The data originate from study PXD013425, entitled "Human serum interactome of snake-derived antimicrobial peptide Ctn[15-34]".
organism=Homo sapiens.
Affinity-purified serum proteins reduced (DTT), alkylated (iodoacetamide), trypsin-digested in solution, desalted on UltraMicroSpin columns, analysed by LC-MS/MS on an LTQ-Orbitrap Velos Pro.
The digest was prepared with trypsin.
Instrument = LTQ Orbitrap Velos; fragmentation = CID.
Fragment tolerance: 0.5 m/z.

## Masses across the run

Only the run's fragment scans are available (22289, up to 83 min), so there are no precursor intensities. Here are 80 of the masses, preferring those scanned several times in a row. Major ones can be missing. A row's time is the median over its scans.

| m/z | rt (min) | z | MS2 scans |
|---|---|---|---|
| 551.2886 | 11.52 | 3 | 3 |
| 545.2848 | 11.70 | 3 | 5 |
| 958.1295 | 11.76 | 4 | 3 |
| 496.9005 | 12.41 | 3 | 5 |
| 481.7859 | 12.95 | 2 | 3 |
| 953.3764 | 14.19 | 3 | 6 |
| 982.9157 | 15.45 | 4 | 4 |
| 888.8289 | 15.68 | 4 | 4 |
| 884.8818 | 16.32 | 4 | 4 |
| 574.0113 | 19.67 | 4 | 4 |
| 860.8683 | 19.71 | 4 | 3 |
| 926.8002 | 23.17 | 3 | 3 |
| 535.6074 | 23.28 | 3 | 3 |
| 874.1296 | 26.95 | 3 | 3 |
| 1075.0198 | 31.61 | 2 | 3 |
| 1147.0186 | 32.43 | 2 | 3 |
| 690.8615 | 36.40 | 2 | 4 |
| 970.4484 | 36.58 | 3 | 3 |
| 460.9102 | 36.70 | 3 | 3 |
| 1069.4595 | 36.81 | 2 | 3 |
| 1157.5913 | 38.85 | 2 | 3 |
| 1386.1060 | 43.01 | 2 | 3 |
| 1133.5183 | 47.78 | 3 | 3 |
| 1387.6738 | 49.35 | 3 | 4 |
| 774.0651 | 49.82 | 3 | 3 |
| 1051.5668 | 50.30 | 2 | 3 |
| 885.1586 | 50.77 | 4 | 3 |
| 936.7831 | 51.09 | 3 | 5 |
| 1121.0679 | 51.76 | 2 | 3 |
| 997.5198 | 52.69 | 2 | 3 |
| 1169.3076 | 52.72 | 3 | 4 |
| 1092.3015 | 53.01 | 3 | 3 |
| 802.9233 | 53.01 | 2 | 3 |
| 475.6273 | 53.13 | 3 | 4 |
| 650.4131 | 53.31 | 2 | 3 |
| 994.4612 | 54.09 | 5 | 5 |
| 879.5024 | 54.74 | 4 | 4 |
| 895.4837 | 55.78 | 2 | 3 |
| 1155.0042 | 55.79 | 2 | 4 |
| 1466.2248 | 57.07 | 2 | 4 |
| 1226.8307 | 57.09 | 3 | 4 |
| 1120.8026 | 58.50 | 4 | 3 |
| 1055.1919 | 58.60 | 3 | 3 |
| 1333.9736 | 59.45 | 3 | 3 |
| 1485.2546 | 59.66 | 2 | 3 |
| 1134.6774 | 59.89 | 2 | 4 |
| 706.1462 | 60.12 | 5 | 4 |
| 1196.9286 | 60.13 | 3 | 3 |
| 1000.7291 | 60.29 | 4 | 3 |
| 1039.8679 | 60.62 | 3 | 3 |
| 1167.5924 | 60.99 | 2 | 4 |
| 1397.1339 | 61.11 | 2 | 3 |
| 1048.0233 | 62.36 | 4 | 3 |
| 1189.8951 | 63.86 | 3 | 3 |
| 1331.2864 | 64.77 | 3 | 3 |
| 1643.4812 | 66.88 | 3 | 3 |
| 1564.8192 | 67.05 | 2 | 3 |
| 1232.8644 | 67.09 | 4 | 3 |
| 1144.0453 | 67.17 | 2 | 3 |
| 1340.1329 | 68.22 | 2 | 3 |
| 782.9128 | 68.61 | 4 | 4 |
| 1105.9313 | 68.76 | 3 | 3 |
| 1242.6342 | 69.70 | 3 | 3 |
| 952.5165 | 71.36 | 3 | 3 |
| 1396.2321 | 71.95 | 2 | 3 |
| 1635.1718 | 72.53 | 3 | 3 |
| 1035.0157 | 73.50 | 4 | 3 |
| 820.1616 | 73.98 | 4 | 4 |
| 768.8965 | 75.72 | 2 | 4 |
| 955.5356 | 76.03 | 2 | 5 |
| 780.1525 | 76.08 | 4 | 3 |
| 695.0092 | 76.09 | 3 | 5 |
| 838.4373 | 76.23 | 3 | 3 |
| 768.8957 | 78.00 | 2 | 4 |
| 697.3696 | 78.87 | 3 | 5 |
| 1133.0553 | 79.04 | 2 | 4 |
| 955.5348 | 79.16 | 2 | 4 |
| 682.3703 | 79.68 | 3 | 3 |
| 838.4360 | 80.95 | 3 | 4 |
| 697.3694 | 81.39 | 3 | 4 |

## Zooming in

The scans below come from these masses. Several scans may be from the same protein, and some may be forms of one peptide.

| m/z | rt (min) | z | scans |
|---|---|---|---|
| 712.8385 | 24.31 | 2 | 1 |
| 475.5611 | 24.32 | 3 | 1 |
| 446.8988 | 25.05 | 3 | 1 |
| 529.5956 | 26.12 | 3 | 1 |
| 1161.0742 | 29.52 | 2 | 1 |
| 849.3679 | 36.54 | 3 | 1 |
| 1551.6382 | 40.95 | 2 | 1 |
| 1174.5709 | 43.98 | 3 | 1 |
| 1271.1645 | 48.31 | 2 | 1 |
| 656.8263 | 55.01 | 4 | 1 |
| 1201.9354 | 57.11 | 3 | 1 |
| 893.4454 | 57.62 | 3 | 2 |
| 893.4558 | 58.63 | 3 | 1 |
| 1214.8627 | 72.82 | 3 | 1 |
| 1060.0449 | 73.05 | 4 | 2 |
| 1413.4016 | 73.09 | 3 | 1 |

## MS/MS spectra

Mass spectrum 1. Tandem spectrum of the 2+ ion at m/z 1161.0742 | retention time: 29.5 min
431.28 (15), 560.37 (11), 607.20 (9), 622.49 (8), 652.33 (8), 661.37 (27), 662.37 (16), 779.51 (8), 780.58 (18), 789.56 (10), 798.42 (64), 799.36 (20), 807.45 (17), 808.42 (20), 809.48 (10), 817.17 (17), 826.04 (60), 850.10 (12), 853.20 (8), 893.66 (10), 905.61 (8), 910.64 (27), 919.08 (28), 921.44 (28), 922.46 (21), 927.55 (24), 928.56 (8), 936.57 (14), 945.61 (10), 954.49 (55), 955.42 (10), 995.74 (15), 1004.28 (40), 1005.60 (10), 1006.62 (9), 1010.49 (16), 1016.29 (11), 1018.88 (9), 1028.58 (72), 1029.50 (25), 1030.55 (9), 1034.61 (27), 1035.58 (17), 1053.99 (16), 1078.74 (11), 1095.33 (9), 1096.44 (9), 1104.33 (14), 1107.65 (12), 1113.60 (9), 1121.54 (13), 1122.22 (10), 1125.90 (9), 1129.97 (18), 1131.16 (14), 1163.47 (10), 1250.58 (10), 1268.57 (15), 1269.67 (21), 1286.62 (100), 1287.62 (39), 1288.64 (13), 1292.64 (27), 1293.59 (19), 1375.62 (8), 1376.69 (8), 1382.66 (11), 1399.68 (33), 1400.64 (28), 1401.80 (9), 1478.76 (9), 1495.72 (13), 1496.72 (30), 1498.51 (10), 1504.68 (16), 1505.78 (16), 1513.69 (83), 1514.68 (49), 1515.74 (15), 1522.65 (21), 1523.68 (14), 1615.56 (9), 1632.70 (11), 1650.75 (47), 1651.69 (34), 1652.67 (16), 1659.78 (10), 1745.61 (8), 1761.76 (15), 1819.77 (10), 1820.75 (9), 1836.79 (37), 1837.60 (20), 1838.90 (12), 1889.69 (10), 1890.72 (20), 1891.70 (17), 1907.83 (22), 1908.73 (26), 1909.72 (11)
Candidates: {"ITVVAGEHNIEETEHTEQKR at M+1": 0.90}
Source protein: Coagulation factor IX (F9, P00740)
Annotated peaks: 1286.62 -> y10 | 1513.69 -> y12 | 1028.58 -> y8 | 798.42 -> y6 | 826.04 -> y13²⁺ | 954.49 -> y16²⁺ | 1514.68 -> y12 iso1 | 1650.75 -> y13 | 1004.28 -> y17²⁺ | 1287.62 -> y10 iso1 | 1836.79 -> y15 | 1651.69 -> y13 iso1 | 1399.68 -> y11 | 1496.72 -> y12-NH3 | 1400.64 -> y11 iso1 | 921.44 -> b9 | 919.08 -> y15²⁺ | 661.37 -> y5 | 1034.61 -> b10 | 1292.64 -> b12 | 1908.73 -> y16 iso1 | 1029.50 -> y8 iso1 | 927.55 -> y7 | 1907.83 -> y16 | 1522.65 -> b14 | 922.46 -> b9 iso1 | 799.36 -> y6 iso1 | 1837.60 -> y15 iso1 | 1293.59 -> b12 iso1 | 807.45 -> b8 | 1035.58 -> b10 iso1 | 1505.78 -> b14-NH3 | 1010.49 -> y8-H2O | 1504.68 -> b14-H2O | 662.37 -> y5 iso1 | 1268.57 -> y10-H2O | 1761.76 -> y14-H2O | 431.28 -> y3 | 1523.68 -> b14 iso1 | 1495.72 -> y12-H2O | 560.37 -> y4 | 1382.66 -> y11-NH3 | 945.61 -> b17²⁺ or y16-H2O²⁺ | 1659.78 -> b15 | 1819.77 -> y15-NH3 | 1163.47 -> b11 | 1820.75 -> y15-NH3 iso1 | 1376.69 -> b13-NH3 | 928.56 -> y7 iso1 | 1375.62 -> b13-H2O | 779.51 -> a8 | 652.33 -> b7-H2O

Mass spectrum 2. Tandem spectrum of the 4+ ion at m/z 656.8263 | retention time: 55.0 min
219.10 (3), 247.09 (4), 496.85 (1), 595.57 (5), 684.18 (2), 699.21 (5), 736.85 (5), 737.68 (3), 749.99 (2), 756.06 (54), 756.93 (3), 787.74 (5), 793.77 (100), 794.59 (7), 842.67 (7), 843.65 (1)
Candidates: {"VFIGINDLEKEGAFVYSDHSPMR": 0.90}
Source protein: Collectin-11 (COLEC11, Q9BWP8)
Annotated peaks: 793.77 -> y21³⁺ | 756.06 -> y20³⁺ | 842.67 -> y22³⁺ | 736.85 -> y19³⁺ | 699.21 -> y18³⁺ | 247.09 -> b2 | 219.10 -> a2

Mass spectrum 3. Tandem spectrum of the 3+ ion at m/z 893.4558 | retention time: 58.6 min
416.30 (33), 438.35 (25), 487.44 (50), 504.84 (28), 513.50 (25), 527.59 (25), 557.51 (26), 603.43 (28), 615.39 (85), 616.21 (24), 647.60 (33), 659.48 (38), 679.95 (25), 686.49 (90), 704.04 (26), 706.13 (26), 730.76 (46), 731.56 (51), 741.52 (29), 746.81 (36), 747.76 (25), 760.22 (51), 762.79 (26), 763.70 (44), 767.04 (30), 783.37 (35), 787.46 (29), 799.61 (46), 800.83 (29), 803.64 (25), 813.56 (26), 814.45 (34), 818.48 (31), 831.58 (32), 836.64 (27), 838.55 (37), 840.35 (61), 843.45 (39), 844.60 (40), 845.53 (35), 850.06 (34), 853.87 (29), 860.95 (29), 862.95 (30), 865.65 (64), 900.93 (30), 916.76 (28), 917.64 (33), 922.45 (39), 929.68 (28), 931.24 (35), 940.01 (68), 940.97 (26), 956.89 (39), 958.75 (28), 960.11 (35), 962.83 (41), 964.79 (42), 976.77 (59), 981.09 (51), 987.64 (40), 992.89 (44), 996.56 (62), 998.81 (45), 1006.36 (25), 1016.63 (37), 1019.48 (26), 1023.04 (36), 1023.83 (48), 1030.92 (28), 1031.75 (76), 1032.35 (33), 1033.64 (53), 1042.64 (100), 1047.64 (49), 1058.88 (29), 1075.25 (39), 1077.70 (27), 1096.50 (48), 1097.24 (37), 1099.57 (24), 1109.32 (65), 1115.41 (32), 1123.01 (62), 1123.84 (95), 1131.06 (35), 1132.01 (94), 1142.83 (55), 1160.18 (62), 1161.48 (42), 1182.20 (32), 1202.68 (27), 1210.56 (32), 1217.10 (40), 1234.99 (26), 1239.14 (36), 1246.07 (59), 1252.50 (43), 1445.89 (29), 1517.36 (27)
Candidates: {"GGTLSMPKDEAANGLMAAYLAQAGLAR at M+1": 0.95}
Source protein: Collectin-11 (COLEC11, Q9BWP8)
Annotated peaks: 1132.01 -> y22²⁺ or b23²⁺ | 686.49 -> y7 | 615.39 -> y6 | 940.01 -> b19²⁺ | 1160.18 -> b24²⁺ | 996.56 -> b20²⁺ | 1033.64 -> y10 | 487.44 -> y5 | 1096.50 -> b22²⁺ | 799.61 -> y8 | 1252.50 -> b26²⁺ | 962.83 -> y9 | 1016.63 -> b10 | 1032.35 -> b21²⁺ | 416.30 -> y4 or b5 | 831.58 -> y17²⁺ | 787.46 -> b16²⁺ | 616.21 -> y6 iso1

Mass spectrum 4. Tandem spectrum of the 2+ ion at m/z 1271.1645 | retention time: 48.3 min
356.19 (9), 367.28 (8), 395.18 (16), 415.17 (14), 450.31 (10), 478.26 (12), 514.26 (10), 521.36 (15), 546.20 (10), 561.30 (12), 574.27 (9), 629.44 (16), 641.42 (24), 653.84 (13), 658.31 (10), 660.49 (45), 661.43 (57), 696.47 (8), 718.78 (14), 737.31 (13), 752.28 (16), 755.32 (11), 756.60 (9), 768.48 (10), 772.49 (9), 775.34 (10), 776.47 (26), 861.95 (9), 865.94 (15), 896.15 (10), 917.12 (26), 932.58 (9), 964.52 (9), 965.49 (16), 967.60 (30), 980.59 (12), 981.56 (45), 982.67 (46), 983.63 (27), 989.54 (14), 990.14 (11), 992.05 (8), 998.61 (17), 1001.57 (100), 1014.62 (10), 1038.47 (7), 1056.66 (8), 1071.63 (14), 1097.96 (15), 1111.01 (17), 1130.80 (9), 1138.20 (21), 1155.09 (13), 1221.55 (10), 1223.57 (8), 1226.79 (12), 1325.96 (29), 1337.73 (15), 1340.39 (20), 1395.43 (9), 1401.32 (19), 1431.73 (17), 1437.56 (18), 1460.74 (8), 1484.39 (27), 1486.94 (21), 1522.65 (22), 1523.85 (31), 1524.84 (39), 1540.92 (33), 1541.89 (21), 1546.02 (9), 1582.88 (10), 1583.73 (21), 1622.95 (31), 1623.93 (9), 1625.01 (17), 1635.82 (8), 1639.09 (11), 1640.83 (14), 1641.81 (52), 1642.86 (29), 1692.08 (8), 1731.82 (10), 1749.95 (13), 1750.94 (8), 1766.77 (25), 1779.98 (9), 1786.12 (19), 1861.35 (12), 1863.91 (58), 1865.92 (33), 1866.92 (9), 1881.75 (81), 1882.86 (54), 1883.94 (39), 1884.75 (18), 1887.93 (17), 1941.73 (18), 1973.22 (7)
Candidates: {"EAVMDINKPGPLFKPEN(deam)GLLETK": 0.90}
Source protein: Vitamin K-dependent protein S (PROS1, P07225)
Annotated peaks: 1001.57 -> y9 | 1881.75 -> b17 | 1863.91 -> b17-H2O | 981.56 -> b9-NH3 | 660.49 -> y6 | 1865.92 -> y17-NH3 | 1540.92 -> b14 | 1523.85 -> b14-NH3 | 1766.77 -> b16 | 1522.65 -> b14-H2O | 1486.94 -> y13 | 1541.89 -> b14 iso1 | 998.61 -> b9 or y18²⁺ | 1640.83 -> y15 | 980.59 -> b9-H2O | 755.32 -> b7-H2O | 775.34 -> y7 | 546.20 -> b5 | 772.49 -> y14²⁺ | 1866.92 -> y17-NH3 iso1 | 1038.47 -> b10-NH3

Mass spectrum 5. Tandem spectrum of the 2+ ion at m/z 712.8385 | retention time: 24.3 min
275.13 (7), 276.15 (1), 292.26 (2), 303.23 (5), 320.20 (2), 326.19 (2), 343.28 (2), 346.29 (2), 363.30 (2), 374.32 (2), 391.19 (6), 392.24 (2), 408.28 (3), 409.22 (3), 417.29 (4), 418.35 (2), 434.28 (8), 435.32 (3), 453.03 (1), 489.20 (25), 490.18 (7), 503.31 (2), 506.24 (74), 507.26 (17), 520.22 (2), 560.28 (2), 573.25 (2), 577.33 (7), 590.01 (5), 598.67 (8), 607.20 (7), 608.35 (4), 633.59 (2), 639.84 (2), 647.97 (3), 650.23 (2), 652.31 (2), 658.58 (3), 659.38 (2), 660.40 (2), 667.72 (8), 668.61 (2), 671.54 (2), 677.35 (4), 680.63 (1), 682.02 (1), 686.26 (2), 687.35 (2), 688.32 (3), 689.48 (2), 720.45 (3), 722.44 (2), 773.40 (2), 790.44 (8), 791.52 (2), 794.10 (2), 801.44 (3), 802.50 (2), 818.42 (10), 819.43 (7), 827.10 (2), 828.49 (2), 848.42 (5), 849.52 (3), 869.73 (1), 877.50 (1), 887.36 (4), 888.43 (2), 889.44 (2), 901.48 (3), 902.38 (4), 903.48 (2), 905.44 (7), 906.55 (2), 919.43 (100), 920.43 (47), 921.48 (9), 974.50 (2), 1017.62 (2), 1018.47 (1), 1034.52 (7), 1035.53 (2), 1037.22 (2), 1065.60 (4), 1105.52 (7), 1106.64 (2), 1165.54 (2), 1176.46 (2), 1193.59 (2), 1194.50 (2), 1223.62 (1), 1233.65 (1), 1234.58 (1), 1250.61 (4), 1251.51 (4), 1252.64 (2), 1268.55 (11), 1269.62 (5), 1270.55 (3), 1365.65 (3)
Candidates: {"RYADAQLSC(cam)QGR": 0.99}
Source protein: Collectin-11 (COLEC11, Q9BWP8)
Annotated peaks: 919.43 -> y8 | 506.24 -> b4 | 920.43 -> y8 iso1 | 489.20 -> b4-NH3 | 507.26 -> b4 iso1 | 1268.55 -> y11 | 818.42 -> b7 | 790.44 -> a7 | 1105.52 -> y10 | 577.33 -> b5 | 490.18 -> b4-NH3 iso1 | 607.20 -> y5 | 905.44 -> b8 | 1034.52 -> y9 | 391.19 -> b3 | 848.42 -> y7 | 1269.62 -> y11 iso1 | 303.23 -> b2-NH3 | 1251.51 -> y11-NH3 | 887.36 -> b8-H2O | 1065.60 -> b9 | 677.35 -> a6 | 902.38 -> y8-NH3 | 688.32 -> b6-NH3 | 801.44 -> b7-NH3 | 901.48 -> y8-H2O | 720.45 -> y6 | 849.52 -> y7 iso1 | 374.32 -> b3-NH3 | 1035.53 -> y9 iso1 | 687.35 -> b6-H2O | 320.20 -> b2 | 802.50 -> b7-NH3 iso1 | 1165.54 -> a10 | 392.24 -> b3 iso1 | 503.31 -> y4-NH3 | 906.55 -> b8 iso1 | 903.48 -> y8-NH3 iso1 | 689.48 -> b6-NH3 iso1 | 1106.64 -> y10 iso1 | 1252.64 -> y11-NH3 iso1

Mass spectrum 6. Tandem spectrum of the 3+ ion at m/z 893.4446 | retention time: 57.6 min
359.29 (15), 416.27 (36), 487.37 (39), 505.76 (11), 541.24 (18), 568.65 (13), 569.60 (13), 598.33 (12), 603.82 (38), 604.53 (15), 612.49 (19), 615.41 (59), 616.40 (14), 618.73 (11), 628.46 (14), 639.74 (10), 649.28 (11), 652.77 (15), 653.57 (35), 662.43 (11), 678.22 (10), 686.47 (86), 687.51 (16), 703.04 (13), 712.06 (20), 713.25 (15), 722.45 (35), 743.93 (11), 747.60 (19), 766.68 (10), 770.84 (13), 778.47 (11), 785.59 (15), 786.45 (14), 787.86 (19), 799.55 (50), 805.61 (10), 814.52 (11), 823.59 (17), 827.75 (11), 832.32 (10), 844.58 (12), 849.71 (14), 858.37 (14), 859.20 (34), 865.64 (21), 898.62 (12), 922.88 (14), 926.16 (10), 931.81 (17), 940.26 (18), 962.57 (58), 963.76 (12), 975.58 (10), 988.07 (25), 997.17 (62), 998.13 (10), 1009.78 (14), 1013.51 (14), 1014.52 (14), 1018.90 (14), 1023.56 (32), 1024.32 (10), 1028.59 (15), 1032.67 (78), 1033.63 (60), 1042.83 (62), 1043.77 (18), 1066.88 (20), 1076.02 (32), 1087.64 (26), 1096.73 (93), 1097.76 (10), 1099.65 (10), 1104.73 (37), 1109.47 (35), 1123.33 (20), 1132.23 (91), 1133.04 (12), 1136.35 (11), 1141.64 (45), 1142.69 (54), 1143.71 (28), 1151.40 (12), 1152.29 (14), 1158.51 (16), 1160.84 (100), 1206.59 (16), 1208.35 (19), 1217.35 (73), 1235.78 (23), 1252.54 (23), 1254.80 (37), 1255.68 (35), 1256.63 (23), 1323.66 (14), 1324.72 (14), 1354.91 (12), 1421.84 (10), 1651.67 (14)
Candidates: {"GGTLSMPKDEAAN(deam)GLMAAYLAQAGLAR": 0.90}
Source protein: Collectin-11 (COLEC11, Q9BWP8)
Annotated peaks: 1160.84 -> b24²⁺ | 1096.73 -> b22²⁺ | 1132.23 -> y22²⁺ or b23²⁺ | 686.47 -> y7 | 1032.67 -> b21²⁺ | 1217.35 -> b25²⁺ | 997.17 -> b20²⁺ | 1033.63 -> y10 | 615.41 -> y6 | 962.57 -> y9 | 799.55 -> y8 | 487.37 -> y5 | 1104.73 -> y11 | 416.27 -> y4 or b5 | 722.45 -> b15²⁺ | 859.20 -> b18²⁺ | 1023.56 -> b21-H2O²⁺ | 988.07 -> b20-H2O²⁺ | 1235.78 -> y12 | 1066.88 -> y21²⁺ | 823.59 -> b17²⁺ | 687.51 -> y7 iso1 | 1158.51 -> b12 | 359.29 -> y3 | 628.46 -> b13-H2O²⁺ | 616.40 -> y6 iso1 | 963.76 -> y9 iso1 | 814.52 -> b17-H2O²⁺ | 832.32 -> y17²⁺

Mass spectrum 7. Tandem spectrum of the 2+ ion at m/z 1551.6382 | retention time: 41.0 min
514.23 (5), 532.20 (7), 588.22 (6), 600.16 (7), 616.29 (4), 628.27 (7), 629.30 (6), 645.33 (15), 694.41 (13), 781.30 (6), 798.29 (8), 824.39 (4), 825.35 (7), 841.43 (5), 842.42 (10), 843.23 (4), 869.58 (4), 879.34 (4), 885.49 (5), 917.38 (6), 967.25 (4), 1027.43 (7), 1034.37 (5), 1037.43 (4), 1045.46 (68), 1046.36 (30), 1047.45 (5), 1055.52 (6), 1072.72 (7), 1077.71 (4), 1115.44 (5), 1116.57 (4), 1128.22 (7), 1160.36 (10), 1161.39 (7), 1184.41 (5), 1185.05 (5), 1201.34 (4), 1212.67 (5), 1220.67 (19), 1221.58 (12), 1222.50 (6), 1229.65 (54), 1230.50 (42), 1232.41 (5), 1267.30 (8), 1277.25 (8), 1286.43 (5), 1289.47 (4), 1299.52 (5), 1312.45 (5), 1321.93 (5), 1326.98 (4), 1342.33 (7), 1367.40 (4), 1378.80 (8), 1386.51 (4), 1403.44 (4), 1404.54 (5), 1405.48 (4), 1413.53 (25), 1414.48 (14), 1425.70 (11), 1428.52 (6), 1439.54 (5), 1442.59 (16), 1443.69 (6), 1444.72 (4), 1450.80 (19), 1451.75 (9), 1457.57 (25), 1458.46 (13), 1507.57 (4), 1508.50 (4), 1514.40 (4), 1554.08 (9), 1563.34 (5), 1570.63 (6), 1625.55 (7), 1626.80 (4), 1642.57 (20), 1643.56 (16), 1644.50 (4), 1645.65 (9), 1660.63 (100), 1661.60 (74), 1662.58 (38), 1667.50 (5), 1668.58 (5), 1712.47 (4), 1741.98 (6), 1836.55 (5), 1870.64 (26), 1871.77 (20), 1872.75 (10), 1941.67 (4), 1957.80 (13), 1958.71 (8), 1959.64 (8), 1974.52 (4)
Candidates: {"SC(cam)VNAIPDQC(cam)SPLPC(cam)NEDGYMSC(cam)KDGK": 0.99}
Source protein: Vitamin K-dependent protein S (PROS1, P07225)
Annotated peaks: 1660.63 -> y14 | 1661.60 -> y14 iso1 | 1045.46 -> y9 | 1229.65 -> y21²⁺ | 1046.36 -> y9 iso1 | 1870.64 -> y16 | 1642.57 -> y14-H2O | 1871.77 -> y16 iso1 | 1220.67 -> y21-H2O²⁺ | 1442.59 -> b13 | 645.33 -> b6 | 1957.80 -> y17 | 694.41 -> y6 | 1425.70 -> b13-NH3 | 1160.36 -> y10 | 1958.71 -> y17 iso1 | 825.35 -> y7 | 628.27 -> b6-NH3 | 1027.43 -> y9-H2O | 1161.39 -> y10 iso1 | 532.20 -> b5 | 1443.69 -> b13 iso1 | 514.23 -> b5-H2O | 1232.41 -> b11 | 1403.44 -> y12 | 1289.47 -> y11 | 1386.51 -> y12-NH3

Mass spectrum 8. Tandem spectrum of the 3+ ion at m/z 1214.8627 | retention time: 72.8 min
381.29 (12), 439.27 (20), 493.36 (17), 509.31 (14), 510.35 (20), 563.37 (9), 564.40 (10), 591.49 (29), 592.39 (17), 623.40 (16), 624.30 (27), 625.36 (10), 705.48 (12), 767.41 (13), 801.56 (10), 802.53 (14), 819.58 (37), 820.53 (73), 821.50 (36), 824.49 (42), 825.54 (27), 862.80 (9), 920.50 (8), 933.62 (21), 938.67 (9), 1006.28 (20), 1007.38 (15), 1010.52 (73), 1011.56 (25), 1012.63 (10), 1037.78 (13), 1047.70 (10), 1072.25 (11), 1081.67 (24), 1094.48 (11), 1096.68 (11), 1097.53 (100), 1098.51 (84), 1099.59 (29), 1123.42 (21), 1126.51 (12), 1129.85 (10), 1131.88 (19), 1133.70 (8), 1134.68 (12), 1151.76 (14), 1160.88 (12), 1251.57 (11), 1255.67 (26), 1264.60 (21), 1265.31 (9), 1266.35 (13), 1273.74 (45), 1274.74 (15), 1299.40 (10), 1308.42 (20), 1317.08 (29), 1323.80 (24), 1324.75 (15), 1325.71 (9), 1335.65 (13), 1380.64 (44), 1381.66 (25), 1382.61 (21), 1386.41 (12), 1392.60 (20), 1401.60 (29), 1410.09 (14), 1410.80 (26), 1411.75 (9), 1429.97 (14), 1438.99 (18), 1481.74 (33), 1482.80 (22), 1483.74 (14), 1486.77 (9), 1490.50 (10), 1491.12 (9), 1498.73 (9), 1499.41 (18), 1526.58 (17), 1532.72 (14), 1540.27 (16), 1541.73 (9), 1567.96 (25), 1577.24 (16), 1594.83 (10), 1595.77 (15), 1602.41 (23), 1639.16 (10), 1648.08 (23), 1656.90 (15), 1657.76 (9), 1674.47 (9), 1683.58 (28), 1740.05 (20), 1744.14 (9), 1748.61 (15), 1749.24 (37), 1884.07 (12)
Candidates: {"DSC(cam)Q(deam)GDSGGPHVTEVEGTSFLTGIISWGEEC(cam)AMK": 0.60}
Source protein: Coagulation factor IX (F9, P00740), if the peptide is right
Annotated peaks: 1097.53 -> y9 | 1098.51 -> y9 iso1 | 1010.52 -> y8 | 1273.74 -> b25²⁺ | 1380.64 -> y12 | 824.49 -> y7 | 1481.74 -> y13 | 1317.08 -> b26²⁺ | 1683.58 -> b32²⁺ | 825.54 -> y7 iso1 | 1011.56 -> y8 iso1 | 1381.66 -> y12 iso1 | 1081.67 -> b21²⁺ | 1323.80 -> y11 | 1648.08 -> b31²⁺ | 1482.80 -> y13 iso1 | 1438.99 -> b28²⁺ | 1324.75 -> y11 iso1 | 1656.90 -> b16 | 509.31 -> y4 | 1151.76 -> b23-H2O²⁺ | 767.41 -> y6 | 1160.88 -> b23²⁺ | 1094.48 -> y31³⁺ | 1490.50 -> y28²⁺ | 1594.83 -> y14 | 1299.40 -> b13 | 1657.76 -> b16 iso1 | 1674.47 -> b32-H2O²⁺

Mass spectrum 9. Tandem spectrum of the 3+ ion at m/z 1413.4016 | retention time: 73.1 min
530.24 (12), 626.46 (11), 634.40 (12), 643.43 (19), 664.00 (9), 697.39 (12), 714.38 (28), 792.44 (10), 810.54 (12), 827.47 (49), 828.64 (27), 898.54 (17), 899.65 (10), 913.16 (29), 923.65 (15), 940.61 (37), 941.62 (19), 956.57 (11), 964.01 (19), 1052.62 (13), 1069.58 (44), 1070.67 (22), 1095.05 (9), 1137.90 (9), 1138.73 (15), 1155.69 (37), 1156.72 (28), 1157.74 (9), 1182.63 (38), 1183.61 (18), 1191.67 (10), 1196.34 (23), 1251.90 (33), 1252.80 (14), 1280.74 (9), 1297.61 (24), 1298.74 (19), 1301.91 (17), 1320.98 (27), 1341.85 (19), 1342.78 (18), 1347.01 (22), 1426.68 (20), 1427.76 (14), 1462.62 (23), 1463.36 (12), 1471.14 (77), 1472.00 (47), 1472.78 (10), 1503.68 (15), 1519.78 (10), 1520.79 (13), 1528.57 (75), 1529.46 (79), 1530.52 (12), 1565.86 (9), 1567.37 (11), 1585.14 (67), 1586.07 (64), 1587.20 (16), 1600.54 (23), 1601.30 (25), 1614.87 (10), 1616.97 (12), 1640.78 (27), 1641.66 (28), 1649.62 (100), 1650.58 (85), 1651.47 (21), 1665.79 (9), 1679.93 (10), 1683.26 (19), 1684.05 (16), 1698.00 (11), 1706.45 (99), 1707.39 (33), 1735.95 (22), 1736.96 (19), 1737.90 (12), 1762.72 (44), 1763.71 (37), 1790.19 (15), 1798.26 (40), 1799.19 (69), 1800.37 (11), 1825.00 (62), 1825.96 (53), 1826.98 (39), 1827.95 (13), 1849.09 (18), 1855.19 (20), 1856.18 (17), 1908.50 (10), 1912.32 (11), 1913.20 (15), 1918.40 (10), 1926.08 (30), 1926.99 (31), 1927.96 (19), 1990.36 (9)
Candidates: {"YNHDIALLELDEPLVLN(deam)SYVTPIC(cam)IADKEYTNIFLK": 0.45, "YNHDIALLELDEPLVLNSYVTPIC(cam)IADKEYTN(deam)IFLK": 0.40}
Source protein: Coagulation factor IX (F9, P00740)
Annotated peaks (top candidate): 1649.62 -> y28²⁺ | 1706.45 -> y29²⁺ | 1471.14 -> y25²⁺ | 1528.57 -> y26²⁺ | 1585.14 -> y27²⁺ | 1825.00 -> y15 | 1825.96 -> y15 iso1 | 827.47 -> b7 | 1069.58 -> b9 | 1762.72 -> y30²⁺ | 1798.26 -> y31²⁺ | 1182.63 -> b10 | 940.61 -> b8 | 1155.69 -> y9 | 1251.90 -> y21²⁺ | 1926.99 -> y16 iso1 | 1926.08 -> y16 | 913.16 -> y15²⁺ | 714.38 -> b6 | 1156.72 -> y9 iso1 | 828.64 -> b7 iso1 | 1297.61 -> b11 | 1735.95 -> b15 | 1070.67 -> b9 iso1 | 1855.19 -> y32²⁺ | 1426.68 -> b12 | 941.62 -> b8 iso1 | 1341.85 -> y11 | 1298.74 -> b11 iso1 | 643.43 -> b5 | 1736.96 -> b15 iso1 | 1342.78 -> y11 iso1 | 1183.61 -> b10 iso1 | 1849.09 -> b16 | 1301.91 -> y22²⁺ | 898.54 -> y7 | 1427.76 -> b12 iso1 | 634.40 -> y5 | 530.24 -> b4 | 1614.87 -> y13 | 899.65 -> y7 iso1 | 1990.36 -> b34²⁺

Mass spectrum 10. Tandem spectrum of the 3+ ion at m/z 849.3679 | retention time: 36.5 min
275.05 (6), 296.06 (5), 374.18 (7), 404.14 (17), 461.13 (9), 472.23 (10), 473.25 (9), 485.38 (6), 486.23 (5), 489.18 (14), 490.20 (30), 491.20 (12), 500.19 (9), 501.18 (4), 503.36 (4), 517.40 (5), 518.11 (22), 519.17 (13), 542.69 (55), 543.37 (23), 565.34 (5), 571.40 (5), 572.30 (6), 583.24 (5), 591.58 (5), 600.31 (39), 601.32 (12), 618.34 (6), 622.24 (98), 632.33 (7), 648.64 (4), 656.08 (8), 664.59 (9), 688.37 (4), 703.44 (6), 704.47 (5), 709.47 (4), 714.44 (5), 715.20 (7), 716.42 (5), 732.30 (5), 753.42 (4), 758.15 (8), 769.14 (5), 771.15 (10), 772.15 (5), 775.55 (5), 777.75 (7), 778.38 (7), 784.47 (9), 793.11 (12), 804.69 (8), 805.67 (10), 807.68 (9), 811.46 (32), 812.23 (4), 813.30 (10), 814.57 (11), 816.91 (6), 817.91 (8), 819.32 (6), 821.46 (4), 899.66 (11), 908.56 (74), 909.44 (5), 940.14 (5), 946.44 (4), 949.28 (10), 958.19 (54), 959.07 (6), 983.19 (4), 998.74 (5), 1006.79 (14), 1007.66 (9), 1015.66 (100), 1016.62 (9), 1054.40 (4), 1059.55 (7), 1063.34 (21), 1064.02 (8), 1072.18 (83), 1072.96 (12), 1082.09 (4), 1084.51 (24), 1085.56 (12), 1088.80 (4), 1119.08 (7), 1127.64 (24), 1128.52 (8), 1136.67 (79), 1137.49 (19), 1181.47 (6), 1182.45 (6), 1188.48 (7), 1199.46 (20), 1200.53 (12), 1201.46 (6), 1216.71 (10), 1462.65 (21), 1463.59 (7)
Candidates: {"NC(cam)ELDVTC(cam)NIKN(deam)GRC(cam)EQFC(cam)K": 0.90}
Source protein: Coagulation factor IX (F9, P00740)
Annotated peaks: 1015.66 -> y16²⁺ | 1072.18 -> y17²⁺ | 1136.67 -> y18²⁺ | 908.56 -> y14²⁺ | 542.69 -> y8²⁺ | 958.19 -> y15²⁺ | 811.46 -> y19³⁺ | 1127.64 -> y18-H2O²⁺ | 1084.51 -> y8 | 1462.65 -> b12 | 1199.46 -> y9 | 404.14 -> b3 | 489.18 -> a4 | 1085.56 -> y8 iso1 | 1216.71 -> y19²⁺ | 500.19 -> b4-NH3 | 664.59 -> y10²⁺ | 758.15 -> y18³⁺ | 1463.59 -> b12 iso1 | 632.33 -> b5 | 1181.47 -> y9-H2O | 275.05 -> b2 | 517.40 -> b4 | 501.18 -> b4-NH3 iso1

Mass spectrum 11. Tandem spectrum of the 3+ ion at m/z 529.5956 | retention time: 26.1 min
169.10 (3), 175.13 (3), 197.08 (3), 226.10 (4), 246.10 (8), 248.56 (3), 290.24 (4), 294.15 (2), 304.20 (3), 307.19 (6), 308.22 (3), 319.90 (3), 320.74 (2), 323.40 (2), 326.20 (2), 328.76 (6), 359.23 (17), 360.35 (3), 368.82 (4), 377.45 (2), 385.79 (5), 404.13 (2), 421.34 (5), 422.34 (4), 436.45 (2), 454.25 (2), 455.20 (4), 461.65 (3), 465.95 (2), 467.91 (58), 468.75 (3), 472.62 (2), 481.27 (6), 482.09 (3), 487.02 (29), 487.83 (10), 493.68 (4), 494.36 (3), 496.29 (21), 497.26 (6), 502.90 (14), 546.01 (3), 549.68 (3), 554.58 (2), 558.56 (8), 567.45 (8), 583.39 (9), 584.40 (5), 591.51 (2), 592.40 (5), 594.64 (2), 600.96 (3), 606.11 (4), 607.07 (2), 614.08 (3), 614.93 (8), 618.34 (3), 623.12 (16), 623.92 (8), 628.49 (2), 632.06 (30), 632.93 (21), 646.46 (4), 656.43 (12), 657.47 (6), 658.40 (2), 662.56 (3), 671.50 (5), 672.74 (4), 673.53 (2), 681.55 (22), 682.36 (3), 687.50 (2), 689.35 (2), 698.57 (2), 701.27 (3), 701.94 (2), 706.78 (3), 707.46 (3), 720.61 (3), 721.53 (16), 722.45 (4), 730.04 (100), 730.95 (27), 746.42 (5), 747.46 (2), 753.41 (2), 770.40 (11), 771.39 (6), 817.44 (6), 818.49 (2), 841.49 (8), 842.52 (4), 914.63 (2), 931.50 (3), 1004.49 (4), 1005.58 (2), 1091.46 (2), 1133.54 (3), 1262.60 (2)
Candidates: {"KPVEEYANC(cam)HLAR": 0.99}
Source protein: Serotransferrin (TF, P02787)
Annotated peaks: 730.04 -> y12²⁺ | 632.06 -> y10²⁺ | 487.02 -> y12³⁺ | 681.55 -> y11²⁺ | 496.29 -> y4 | 359.23 -> y3 | 623.12 -> y10-H2O²⁺ or y10-NH3²⁺ | 502.90 -> y8²⁺ | 656.43 -> y5 | 770.40 -> y6 | 583.39 -> b5 | 558.56 -> y9-H2O²⁺ | 841.49 -> y7 | 567.45 -> y9²⁺ | 246.10 -> y2 | 614.93 -> b10²⁺ | 657.47 -> y5 iso1 | 771.39 -> y6 iso1 | 497.26 -> y4 iso1 | 817.44 -> b7 | 671.50 -> b11²⁺ | 385.79 -> y6²⁺ | 421.34 -> y7²⁺ | 746.42 -> b6 | 584.40 -> b5 iso1 | 842.52 -> y7 iso1 | 1004.49 -> y8 | 226.10 -> b2 | 360.35 -> y3 iso1 | 175.13 -> y1 | 1133.54 -> y9 | 931.50 -> b8 | 1005.58 -> y8 iso1 | 747.46 -> b6 iso1 | 818.49 -> b7 iso1 | 1091.46 -> b9 | 1262.60 -> y10

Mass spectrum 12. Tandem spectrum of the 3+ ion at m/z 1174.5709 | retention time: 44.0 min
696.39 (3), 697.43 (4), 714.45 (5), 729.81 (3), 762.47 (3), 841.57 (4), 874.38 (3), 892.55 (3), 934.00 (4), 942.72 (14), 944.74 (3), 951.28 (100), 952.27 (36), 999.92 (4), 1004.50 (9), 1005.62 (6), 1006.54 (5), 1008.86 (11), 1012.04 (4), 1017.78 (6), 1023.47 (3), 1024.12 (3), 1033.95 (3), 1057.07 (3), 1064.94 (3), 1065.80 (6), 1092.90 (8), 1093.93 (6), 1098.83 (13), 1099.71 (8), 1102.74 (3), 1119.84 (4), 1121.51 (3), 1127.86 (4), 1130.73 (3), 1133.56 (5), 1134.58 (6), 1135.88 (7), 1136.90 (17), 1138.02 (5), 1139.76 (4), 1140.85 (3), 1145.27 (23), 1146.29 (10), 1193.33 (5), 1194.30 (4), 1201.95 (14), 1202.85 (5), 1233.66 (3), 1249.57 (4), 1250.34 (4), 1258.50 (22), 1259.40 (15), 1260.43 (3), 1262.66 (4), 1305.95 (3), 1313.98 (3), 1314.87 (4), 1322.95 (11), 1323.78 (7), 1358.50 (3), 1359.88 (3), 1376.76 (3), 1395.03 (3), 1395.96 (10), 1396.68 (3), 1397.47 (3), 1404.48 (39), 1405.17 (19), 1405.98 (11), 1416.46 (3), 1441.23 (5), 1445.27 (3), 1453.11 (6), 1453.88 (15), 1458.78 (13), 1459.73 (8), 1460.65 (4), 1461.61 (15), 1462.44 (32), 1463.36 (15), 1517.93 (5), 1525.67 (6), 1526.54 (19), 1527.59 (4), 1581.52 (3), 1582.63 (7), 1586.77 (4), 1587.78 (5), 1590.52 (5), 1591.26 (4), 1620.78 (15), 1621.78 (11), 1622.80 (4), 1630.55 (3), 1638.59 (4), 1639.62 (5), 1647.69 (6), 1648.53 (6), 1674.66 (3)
Candidates: {"NLNEKDYELLC(cam)LDGTRKPVEEYANC(cam)HLAR at M+1": 0.65, "NLNEKDYELLC(cam)LDGTR(cit)KPVEEYANC(cam)HLAR": 0.10}
The extra dalton could be deamidation or an isotope peak.
Source protein: Serotransferrin (TF, P02787), if the peptide is right
Annotated peaks (top candidate): 951.28 -> y16²⁺ | 1404.48 -> y23²⁺ | 1145.27 -> y19²⁺ | 1258.50 -> y21²⁺ | 1461.61 -> y24²⁺ | 1620.78 -> b13 | 1201.95 -> y20²⁺ | 1098.83 -> y27³⁺ | 1458.78 -> y12 | 1008.86 -> y17²⁺ | 1621.78 -> b13 iso1 | 1322.95 -> y22²⁺ | 1004.50 -> y8 | 1459.73 -> y12 iso1 | 1005.62 -> y8 iso1 | 1133.56 -> y9 | 714.45 -> b6 | 841.57 -> y7 | 1586.77 -> y13 | 1262.66 -> y10

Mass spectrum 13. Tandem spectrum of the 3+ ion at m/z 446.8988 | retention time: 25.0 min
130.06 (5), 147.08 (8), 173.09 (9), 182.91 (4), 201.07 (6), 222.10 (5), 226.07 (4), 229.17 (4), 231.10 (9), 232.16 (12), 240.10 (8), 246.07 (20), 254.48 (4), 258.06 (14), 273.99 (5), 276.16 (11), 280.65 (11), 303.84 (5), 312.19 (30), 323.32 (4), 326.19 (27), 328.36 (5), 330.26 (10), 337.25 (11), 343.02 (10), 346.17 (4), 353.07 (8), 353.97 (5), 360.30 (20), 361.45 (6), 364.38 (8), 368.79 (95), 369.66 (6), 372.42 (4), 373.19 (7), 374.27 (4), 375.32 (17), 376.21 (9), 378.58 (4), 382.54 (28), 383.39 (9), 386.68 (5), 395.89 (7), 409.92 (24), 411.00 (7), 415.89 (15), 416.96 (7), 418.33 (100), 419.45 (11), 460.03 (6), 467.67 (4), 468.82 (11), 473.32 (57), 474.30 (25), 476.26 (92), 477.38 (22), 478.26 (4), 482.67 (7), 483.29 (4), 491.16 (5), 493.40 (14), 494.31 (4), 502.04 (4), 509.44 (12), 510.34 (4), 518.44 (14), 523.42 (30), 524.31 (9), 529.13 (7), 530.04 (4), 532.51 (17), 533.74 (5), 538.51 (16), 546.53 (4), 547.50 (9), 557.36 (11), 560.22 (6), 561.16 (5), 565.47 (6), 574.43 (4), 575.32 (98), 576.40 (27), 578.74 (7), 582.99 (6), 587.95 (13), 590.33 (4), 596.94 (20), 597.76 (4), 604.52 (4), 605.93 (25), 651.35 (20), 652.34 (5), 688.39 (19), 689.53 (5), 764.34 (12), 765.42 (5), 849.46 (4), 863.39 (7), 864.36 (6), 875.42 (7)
Candidates: {"(pyro)-QNKHC(cam)LVTVEK": 0.99}
Source protein: Vitamin K-dependent protein S (PROS1, P07225)
Annotated peaks: 575.32 -> y5 | 476.26 -> y4 | 523.42 -> b9-H2O²⁺ | 382.54 -> b6²⁺ | 576.40 -> y5 iso1 | 326.19 -> a3 or b5²⁺ | 477.38 -> y4 iso1 | 651.35 -> b5 | 596.94 -> b10²⁺ | 246.07 -> b4²⁺ | 688.39 -> y6 | 532.51 -> b9²⁺ | 375.32 -> y3 | 415.89 -> y7-H2O²⁺ | 493.40 -> y8²⁺ | 587.95 -> b10-H2O²⁺ | 764.34 -> b6 | 557.36 -> y9²⁺ or y5-H2O | 276.16 -> y2 | 147.08 -> y1 | 863.39 -> b7 | 652.34 -> b5 iso1 | 765.42 -> b6 iso1 | 491.16 -> b4 | 689.53 -> y6 iso1 | 226.07 -> b2

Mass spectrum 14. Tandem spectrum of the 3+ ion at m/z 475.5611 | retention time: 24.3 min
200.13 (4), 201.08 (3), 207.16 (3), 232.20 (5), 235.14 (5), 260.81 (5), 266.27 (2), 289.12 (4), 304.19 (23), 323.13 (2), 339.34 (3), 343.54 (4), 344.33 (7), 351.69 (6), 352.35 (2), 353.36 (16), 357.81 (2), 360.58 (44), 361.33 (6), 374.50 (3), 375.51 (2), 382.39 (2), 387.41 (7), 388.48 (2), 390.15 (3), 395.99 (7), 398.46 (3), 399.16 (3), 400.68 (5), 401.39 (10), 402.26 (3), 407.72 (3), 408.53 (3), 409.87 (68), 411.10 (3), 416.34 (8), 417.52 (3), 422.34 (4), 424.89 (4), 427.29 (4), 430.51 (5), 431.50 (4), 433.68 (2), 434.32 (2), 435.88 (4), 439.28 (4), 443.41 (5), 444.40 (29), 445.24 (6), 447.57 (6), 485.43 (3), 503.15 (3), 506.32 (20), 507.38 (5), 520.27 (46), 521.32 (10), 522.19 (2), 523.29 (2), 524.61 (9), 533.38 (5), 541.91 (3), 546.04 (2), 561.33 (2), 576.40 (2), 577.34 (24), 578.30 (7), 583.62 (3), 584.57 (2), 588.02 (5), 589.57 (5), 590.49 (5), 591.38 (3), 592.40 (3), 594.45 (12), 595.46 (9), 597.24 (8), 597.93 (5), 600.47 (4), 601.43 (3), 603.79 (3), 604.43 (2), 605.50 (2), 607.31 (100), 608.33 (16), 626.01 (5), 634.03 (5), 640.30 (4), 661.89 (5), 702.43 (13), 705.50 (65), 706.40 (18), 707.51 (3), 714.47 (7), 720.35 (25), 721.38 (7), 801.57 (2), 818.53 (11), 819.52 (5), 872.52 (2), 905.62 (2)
Same neutral mass as scan 5, at another charge and at about the same time. Recurring here: that scan's b4, b5, b7, y5 and y6.
Candidates: {"RYADAQLSC(cam)QGR": 0.99}
Source protein: Collectin-11 (COLEC11, Q9BWP8)
Annotated peaks: 607.31 -> y5 | 409.87 -> b7²⁺ | 705.50 -> b6 | 520.27 -> y4 | 360.58 -> y6²⁺ | 444.40 -> b8-H2O²⁺ | 720.35 -> y6 | 577.34 -> b5 | 304.19 -> y5²⁺ | 506.32 -> b4 | 706.40 -> b6 iso1 | 353.36 -> b6²⁺ | 608.33 -> y5 iso1 | 702.43 -> y6-H2O | 818.53 -> b7 | 521.32 -> y4 iso1 | 578.30 -> b5 iso1 | 721.38 -> y6 iso1 | 507.38 -> b4 iso1 | 819.52 -> b7 iso1 | 232.20 -> y2

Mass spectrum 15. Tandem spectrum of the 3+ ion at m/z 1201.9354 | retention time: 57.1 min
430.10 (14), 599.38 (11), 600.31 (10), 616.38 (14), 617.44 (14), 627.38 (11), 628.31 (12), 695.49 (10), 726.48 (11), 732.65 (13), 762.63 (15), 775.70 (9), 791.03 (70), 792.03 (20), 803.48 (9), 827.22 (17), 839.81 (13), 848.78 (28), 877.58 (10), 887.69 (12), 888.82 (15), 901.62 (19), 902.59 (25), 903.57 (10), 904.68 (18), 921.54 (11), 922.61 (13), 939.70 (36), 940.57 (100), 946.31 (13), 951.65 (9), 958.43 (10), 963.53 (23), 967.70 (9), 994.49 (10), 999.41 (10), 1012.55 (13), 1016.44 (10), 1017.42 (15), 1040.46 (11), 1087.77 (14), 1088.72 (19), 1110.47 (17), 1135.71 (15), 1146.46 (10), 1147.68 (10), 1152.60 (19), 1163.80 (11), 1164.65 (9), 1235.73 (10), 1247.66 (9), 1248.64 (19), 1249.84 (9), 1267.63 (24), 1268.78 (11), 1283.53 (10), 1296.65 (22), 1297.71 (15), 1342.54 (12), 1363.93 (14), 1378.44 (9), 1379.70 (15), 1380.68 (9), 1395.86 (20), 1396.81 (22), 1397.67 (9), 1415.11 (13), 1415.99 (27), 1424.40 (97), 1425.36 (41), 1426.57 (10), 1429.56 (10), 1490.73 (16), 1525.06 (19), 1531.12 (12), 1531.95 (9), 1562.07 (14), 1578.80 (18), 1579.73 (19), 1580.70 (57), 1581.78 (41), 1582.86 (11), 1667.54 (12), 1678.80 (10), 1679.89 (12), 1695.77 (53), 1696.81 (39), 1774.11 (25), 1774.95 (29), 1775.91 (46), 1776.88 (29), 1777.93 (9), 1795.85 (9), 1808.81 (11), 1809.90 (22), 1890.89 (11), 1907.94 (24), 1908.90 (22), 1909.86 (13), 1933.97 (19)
Candidates: {"VVGGEDAKPGQFPWQ(deam)VVLN(deam)GKVDAFC(cam)GGSIVNEK": 0.60, "VVGGEDAKPGQ(deam)FPWQVVLN(deam)GKVDAFC(cam)GGSIVNEK": 0.20}
The doubt is over which residue is modified.
Source protein: Coagulation factor IX (F9, P00740), if the peptide is right
Annotated peaks (top candidate): 1424.40 -> y26²⁺ | 791.03 -> y15²⁺ | 1580.70 -> y15 | 1695.77 -> y16 | 1907.94 -> y18 | 963.53 -> y9 | 1296.65 -> y12 | 1579.73 -> b15-H2O | 1110.47 -> y10 | 1297.71 -> y12 iso1 | 1012.55 -> b19²⁺ | 628.31 -> b7 | 1679.89 -> b16-NH3 | 1808.81 -> y17 | 1429.56 -> b27²⁺ | 1678.80 -> b16-H2O or y16-NH3 | 1283.53 -> y23²⁺ | 1247.66 -> b24²⁺ | 1795.85 -> b17 | 803.48 -> y8

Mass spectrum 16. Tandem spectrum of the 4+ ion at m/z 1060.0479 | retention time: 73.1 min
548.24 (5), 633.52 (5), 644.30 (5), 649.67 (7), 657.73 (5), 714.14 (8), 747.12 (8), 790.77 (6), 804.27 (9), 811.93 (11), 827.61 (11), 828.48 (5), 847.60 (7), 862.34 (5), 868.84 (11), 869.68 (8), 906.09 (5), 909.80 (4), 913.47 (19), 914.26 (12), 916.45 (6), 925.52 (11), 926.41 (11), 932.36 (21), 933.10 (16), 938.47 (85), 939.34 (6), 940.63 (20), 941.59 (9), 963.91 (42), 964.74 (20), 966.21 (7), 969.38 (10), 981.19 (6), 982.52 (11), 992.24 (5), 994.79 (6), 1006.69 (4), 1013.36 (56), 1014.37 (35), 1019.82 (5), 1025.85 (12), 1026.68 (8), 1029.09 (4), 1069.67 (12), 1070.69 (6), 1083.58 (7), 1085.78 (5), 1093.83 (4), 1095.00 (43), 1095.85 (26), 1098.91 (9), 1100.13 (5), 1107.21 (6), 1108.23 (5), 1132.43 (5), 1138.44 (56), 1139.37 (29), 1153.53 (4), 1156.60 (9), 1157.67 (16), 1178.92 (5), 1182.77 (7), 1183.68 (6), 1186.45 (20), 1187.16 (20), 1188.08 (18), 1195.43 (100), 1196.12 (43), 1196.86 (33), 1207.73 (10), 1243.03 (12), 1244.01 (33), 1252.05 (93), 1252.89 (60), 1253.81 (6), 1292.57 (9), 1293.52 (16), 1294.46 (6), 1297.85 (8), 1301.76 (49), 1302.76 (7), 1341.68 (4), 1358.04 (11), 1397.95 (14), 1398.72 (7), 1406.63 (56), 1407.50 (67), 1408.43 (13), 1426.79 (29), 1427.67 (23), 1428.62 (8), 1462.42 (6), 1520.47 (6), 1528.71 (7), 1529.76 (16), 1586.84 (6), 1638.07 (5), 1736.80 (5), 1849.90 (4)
Candidates: {"YNHDIALLELDEPLVLNSYVTPIC(cam)IADKEYTNIFLK": 0.90}
Source protein: Coagulation factor IX (F9, P00740)
Annotated peaks: 1195.43 -> y20²⁺ | 1252.05 -> y21²⁺ | 1013.36 -> y17²⁺ or y26-H2O³⁺ | 1138.44 -> y19²⁺ | 1406.63 -> y24²⁺ | 1095.00 -> y18²⁺ | 963.91 -> y16²⁺ | 1426.79 -> b12 | 1427.67 -> b12 iso1 | 940.63 -> b8 | 1025.85 -> b18²⁺ | 1069.67 -> b9 | 868.84 -> b15²⁺ | 827.61 -> b7 | 1358.04 -> y23²⁺ | 1156.60 -> b20²⁺ | 941.59 -> b8 iso1 | 1182.77 -> b10 | 1070.69 -> b9 iso1 | 1107.21 -> b19²⁺ | 1183.68 -> b10 iso1 | 828.48 -> b7 iso1 | 1341.68 -> y11

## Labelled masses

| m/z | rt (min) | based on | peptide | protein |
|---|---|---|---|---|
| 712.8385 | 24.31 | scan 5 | RYADAQLSC(cam)QGR | COLEC11 |
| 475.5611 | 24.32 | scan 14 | RYADAQLSC(cam)QGR | COLEC11 |
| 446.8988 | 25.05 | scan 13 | (pyro)-QNKHC(cam)LVTVEK | PROS1 |
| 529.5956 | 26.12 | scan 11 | KPVEEYANC(cam)HLAR | TF |
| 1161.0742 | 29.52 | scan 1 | ITVVAGEHNIEETEHTEQKR at M+1 | F9 |
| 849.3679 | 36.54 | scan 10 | NC(cam)ELDVTC(cam)NIKN(deam)GRC(cam)EQFC(cam)K | F9 |
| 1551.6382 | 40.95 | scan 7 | SC(cam)VNAIPDQC(cam)SPLPC(cam)NEDGYMSC(cam)KDGK | PROS1 |
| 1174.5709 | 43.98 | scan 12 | NLNEKDYELLC(cam)LDGTRKPVEEYANC(cam)HLAR at M+1 (uncertain) | TF, if the peptide is right |
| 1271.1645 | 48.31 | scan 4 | EAVMDINKPGPLFKPEN(deam)GLLETK | PROS1 |
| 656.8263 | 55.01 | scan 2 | VFIGINDLEKEGAFVYSDHSPMR | COLEC11 |
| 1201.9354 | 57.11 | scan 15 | VVGGEDAKPGQFPWQ(deam)VVLN(deam)GKVDAFC(cam)GGSIVNEK (uncertain) | F9, if the peptide is right |
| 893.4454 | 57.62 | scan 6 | GGTLSMPKDEAAN(deam)GLMAAYLAQAGLAR | COLEC11 |
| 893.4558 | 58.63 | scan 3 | GGTLSMPKDEAANGLMAAYLAQAGLAR at M+1 | COLEC11 |
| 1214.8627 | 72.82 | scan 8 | DSC(cam)Q(deam)GDSGGPHVTEVEGTSFLTGIISWGEEC(cam)AMK (uncertain) | F9, if the peptide is right |
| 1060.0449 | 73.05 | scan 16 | YNHDIALLELDEPLVLNSYVTPIC(cam)IADKEYTNIFLK | F9 |
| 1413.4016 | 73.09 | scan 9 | YNHDIALLELDEPLVLN(deam)SYVTPIC(cam)IADKEYTNIFLK (uncertain) | F9 |

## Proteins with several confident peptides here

- Scans 1, 9, 10 and 16: 3 peptides of Coagulation factor IX (F9, P00740). These scans cover residues 127-146, 275-294 and 312-347 of its 461 residues. Scans 8 and 15 may belong here too.
- Scans 2, 3, 5, 6 and 14: 3 peptides of Collectin-11 (COLEC11, Q9BWP8). These scans cover residues 162-223 of its 271 residues.
- Scans 4, 7 and 13: 3 peptides of Vitamin K-dependent protein S (PROS1, P07225). These scans cover residues 112-138, 402-424 and 471-481 of its 676 residues.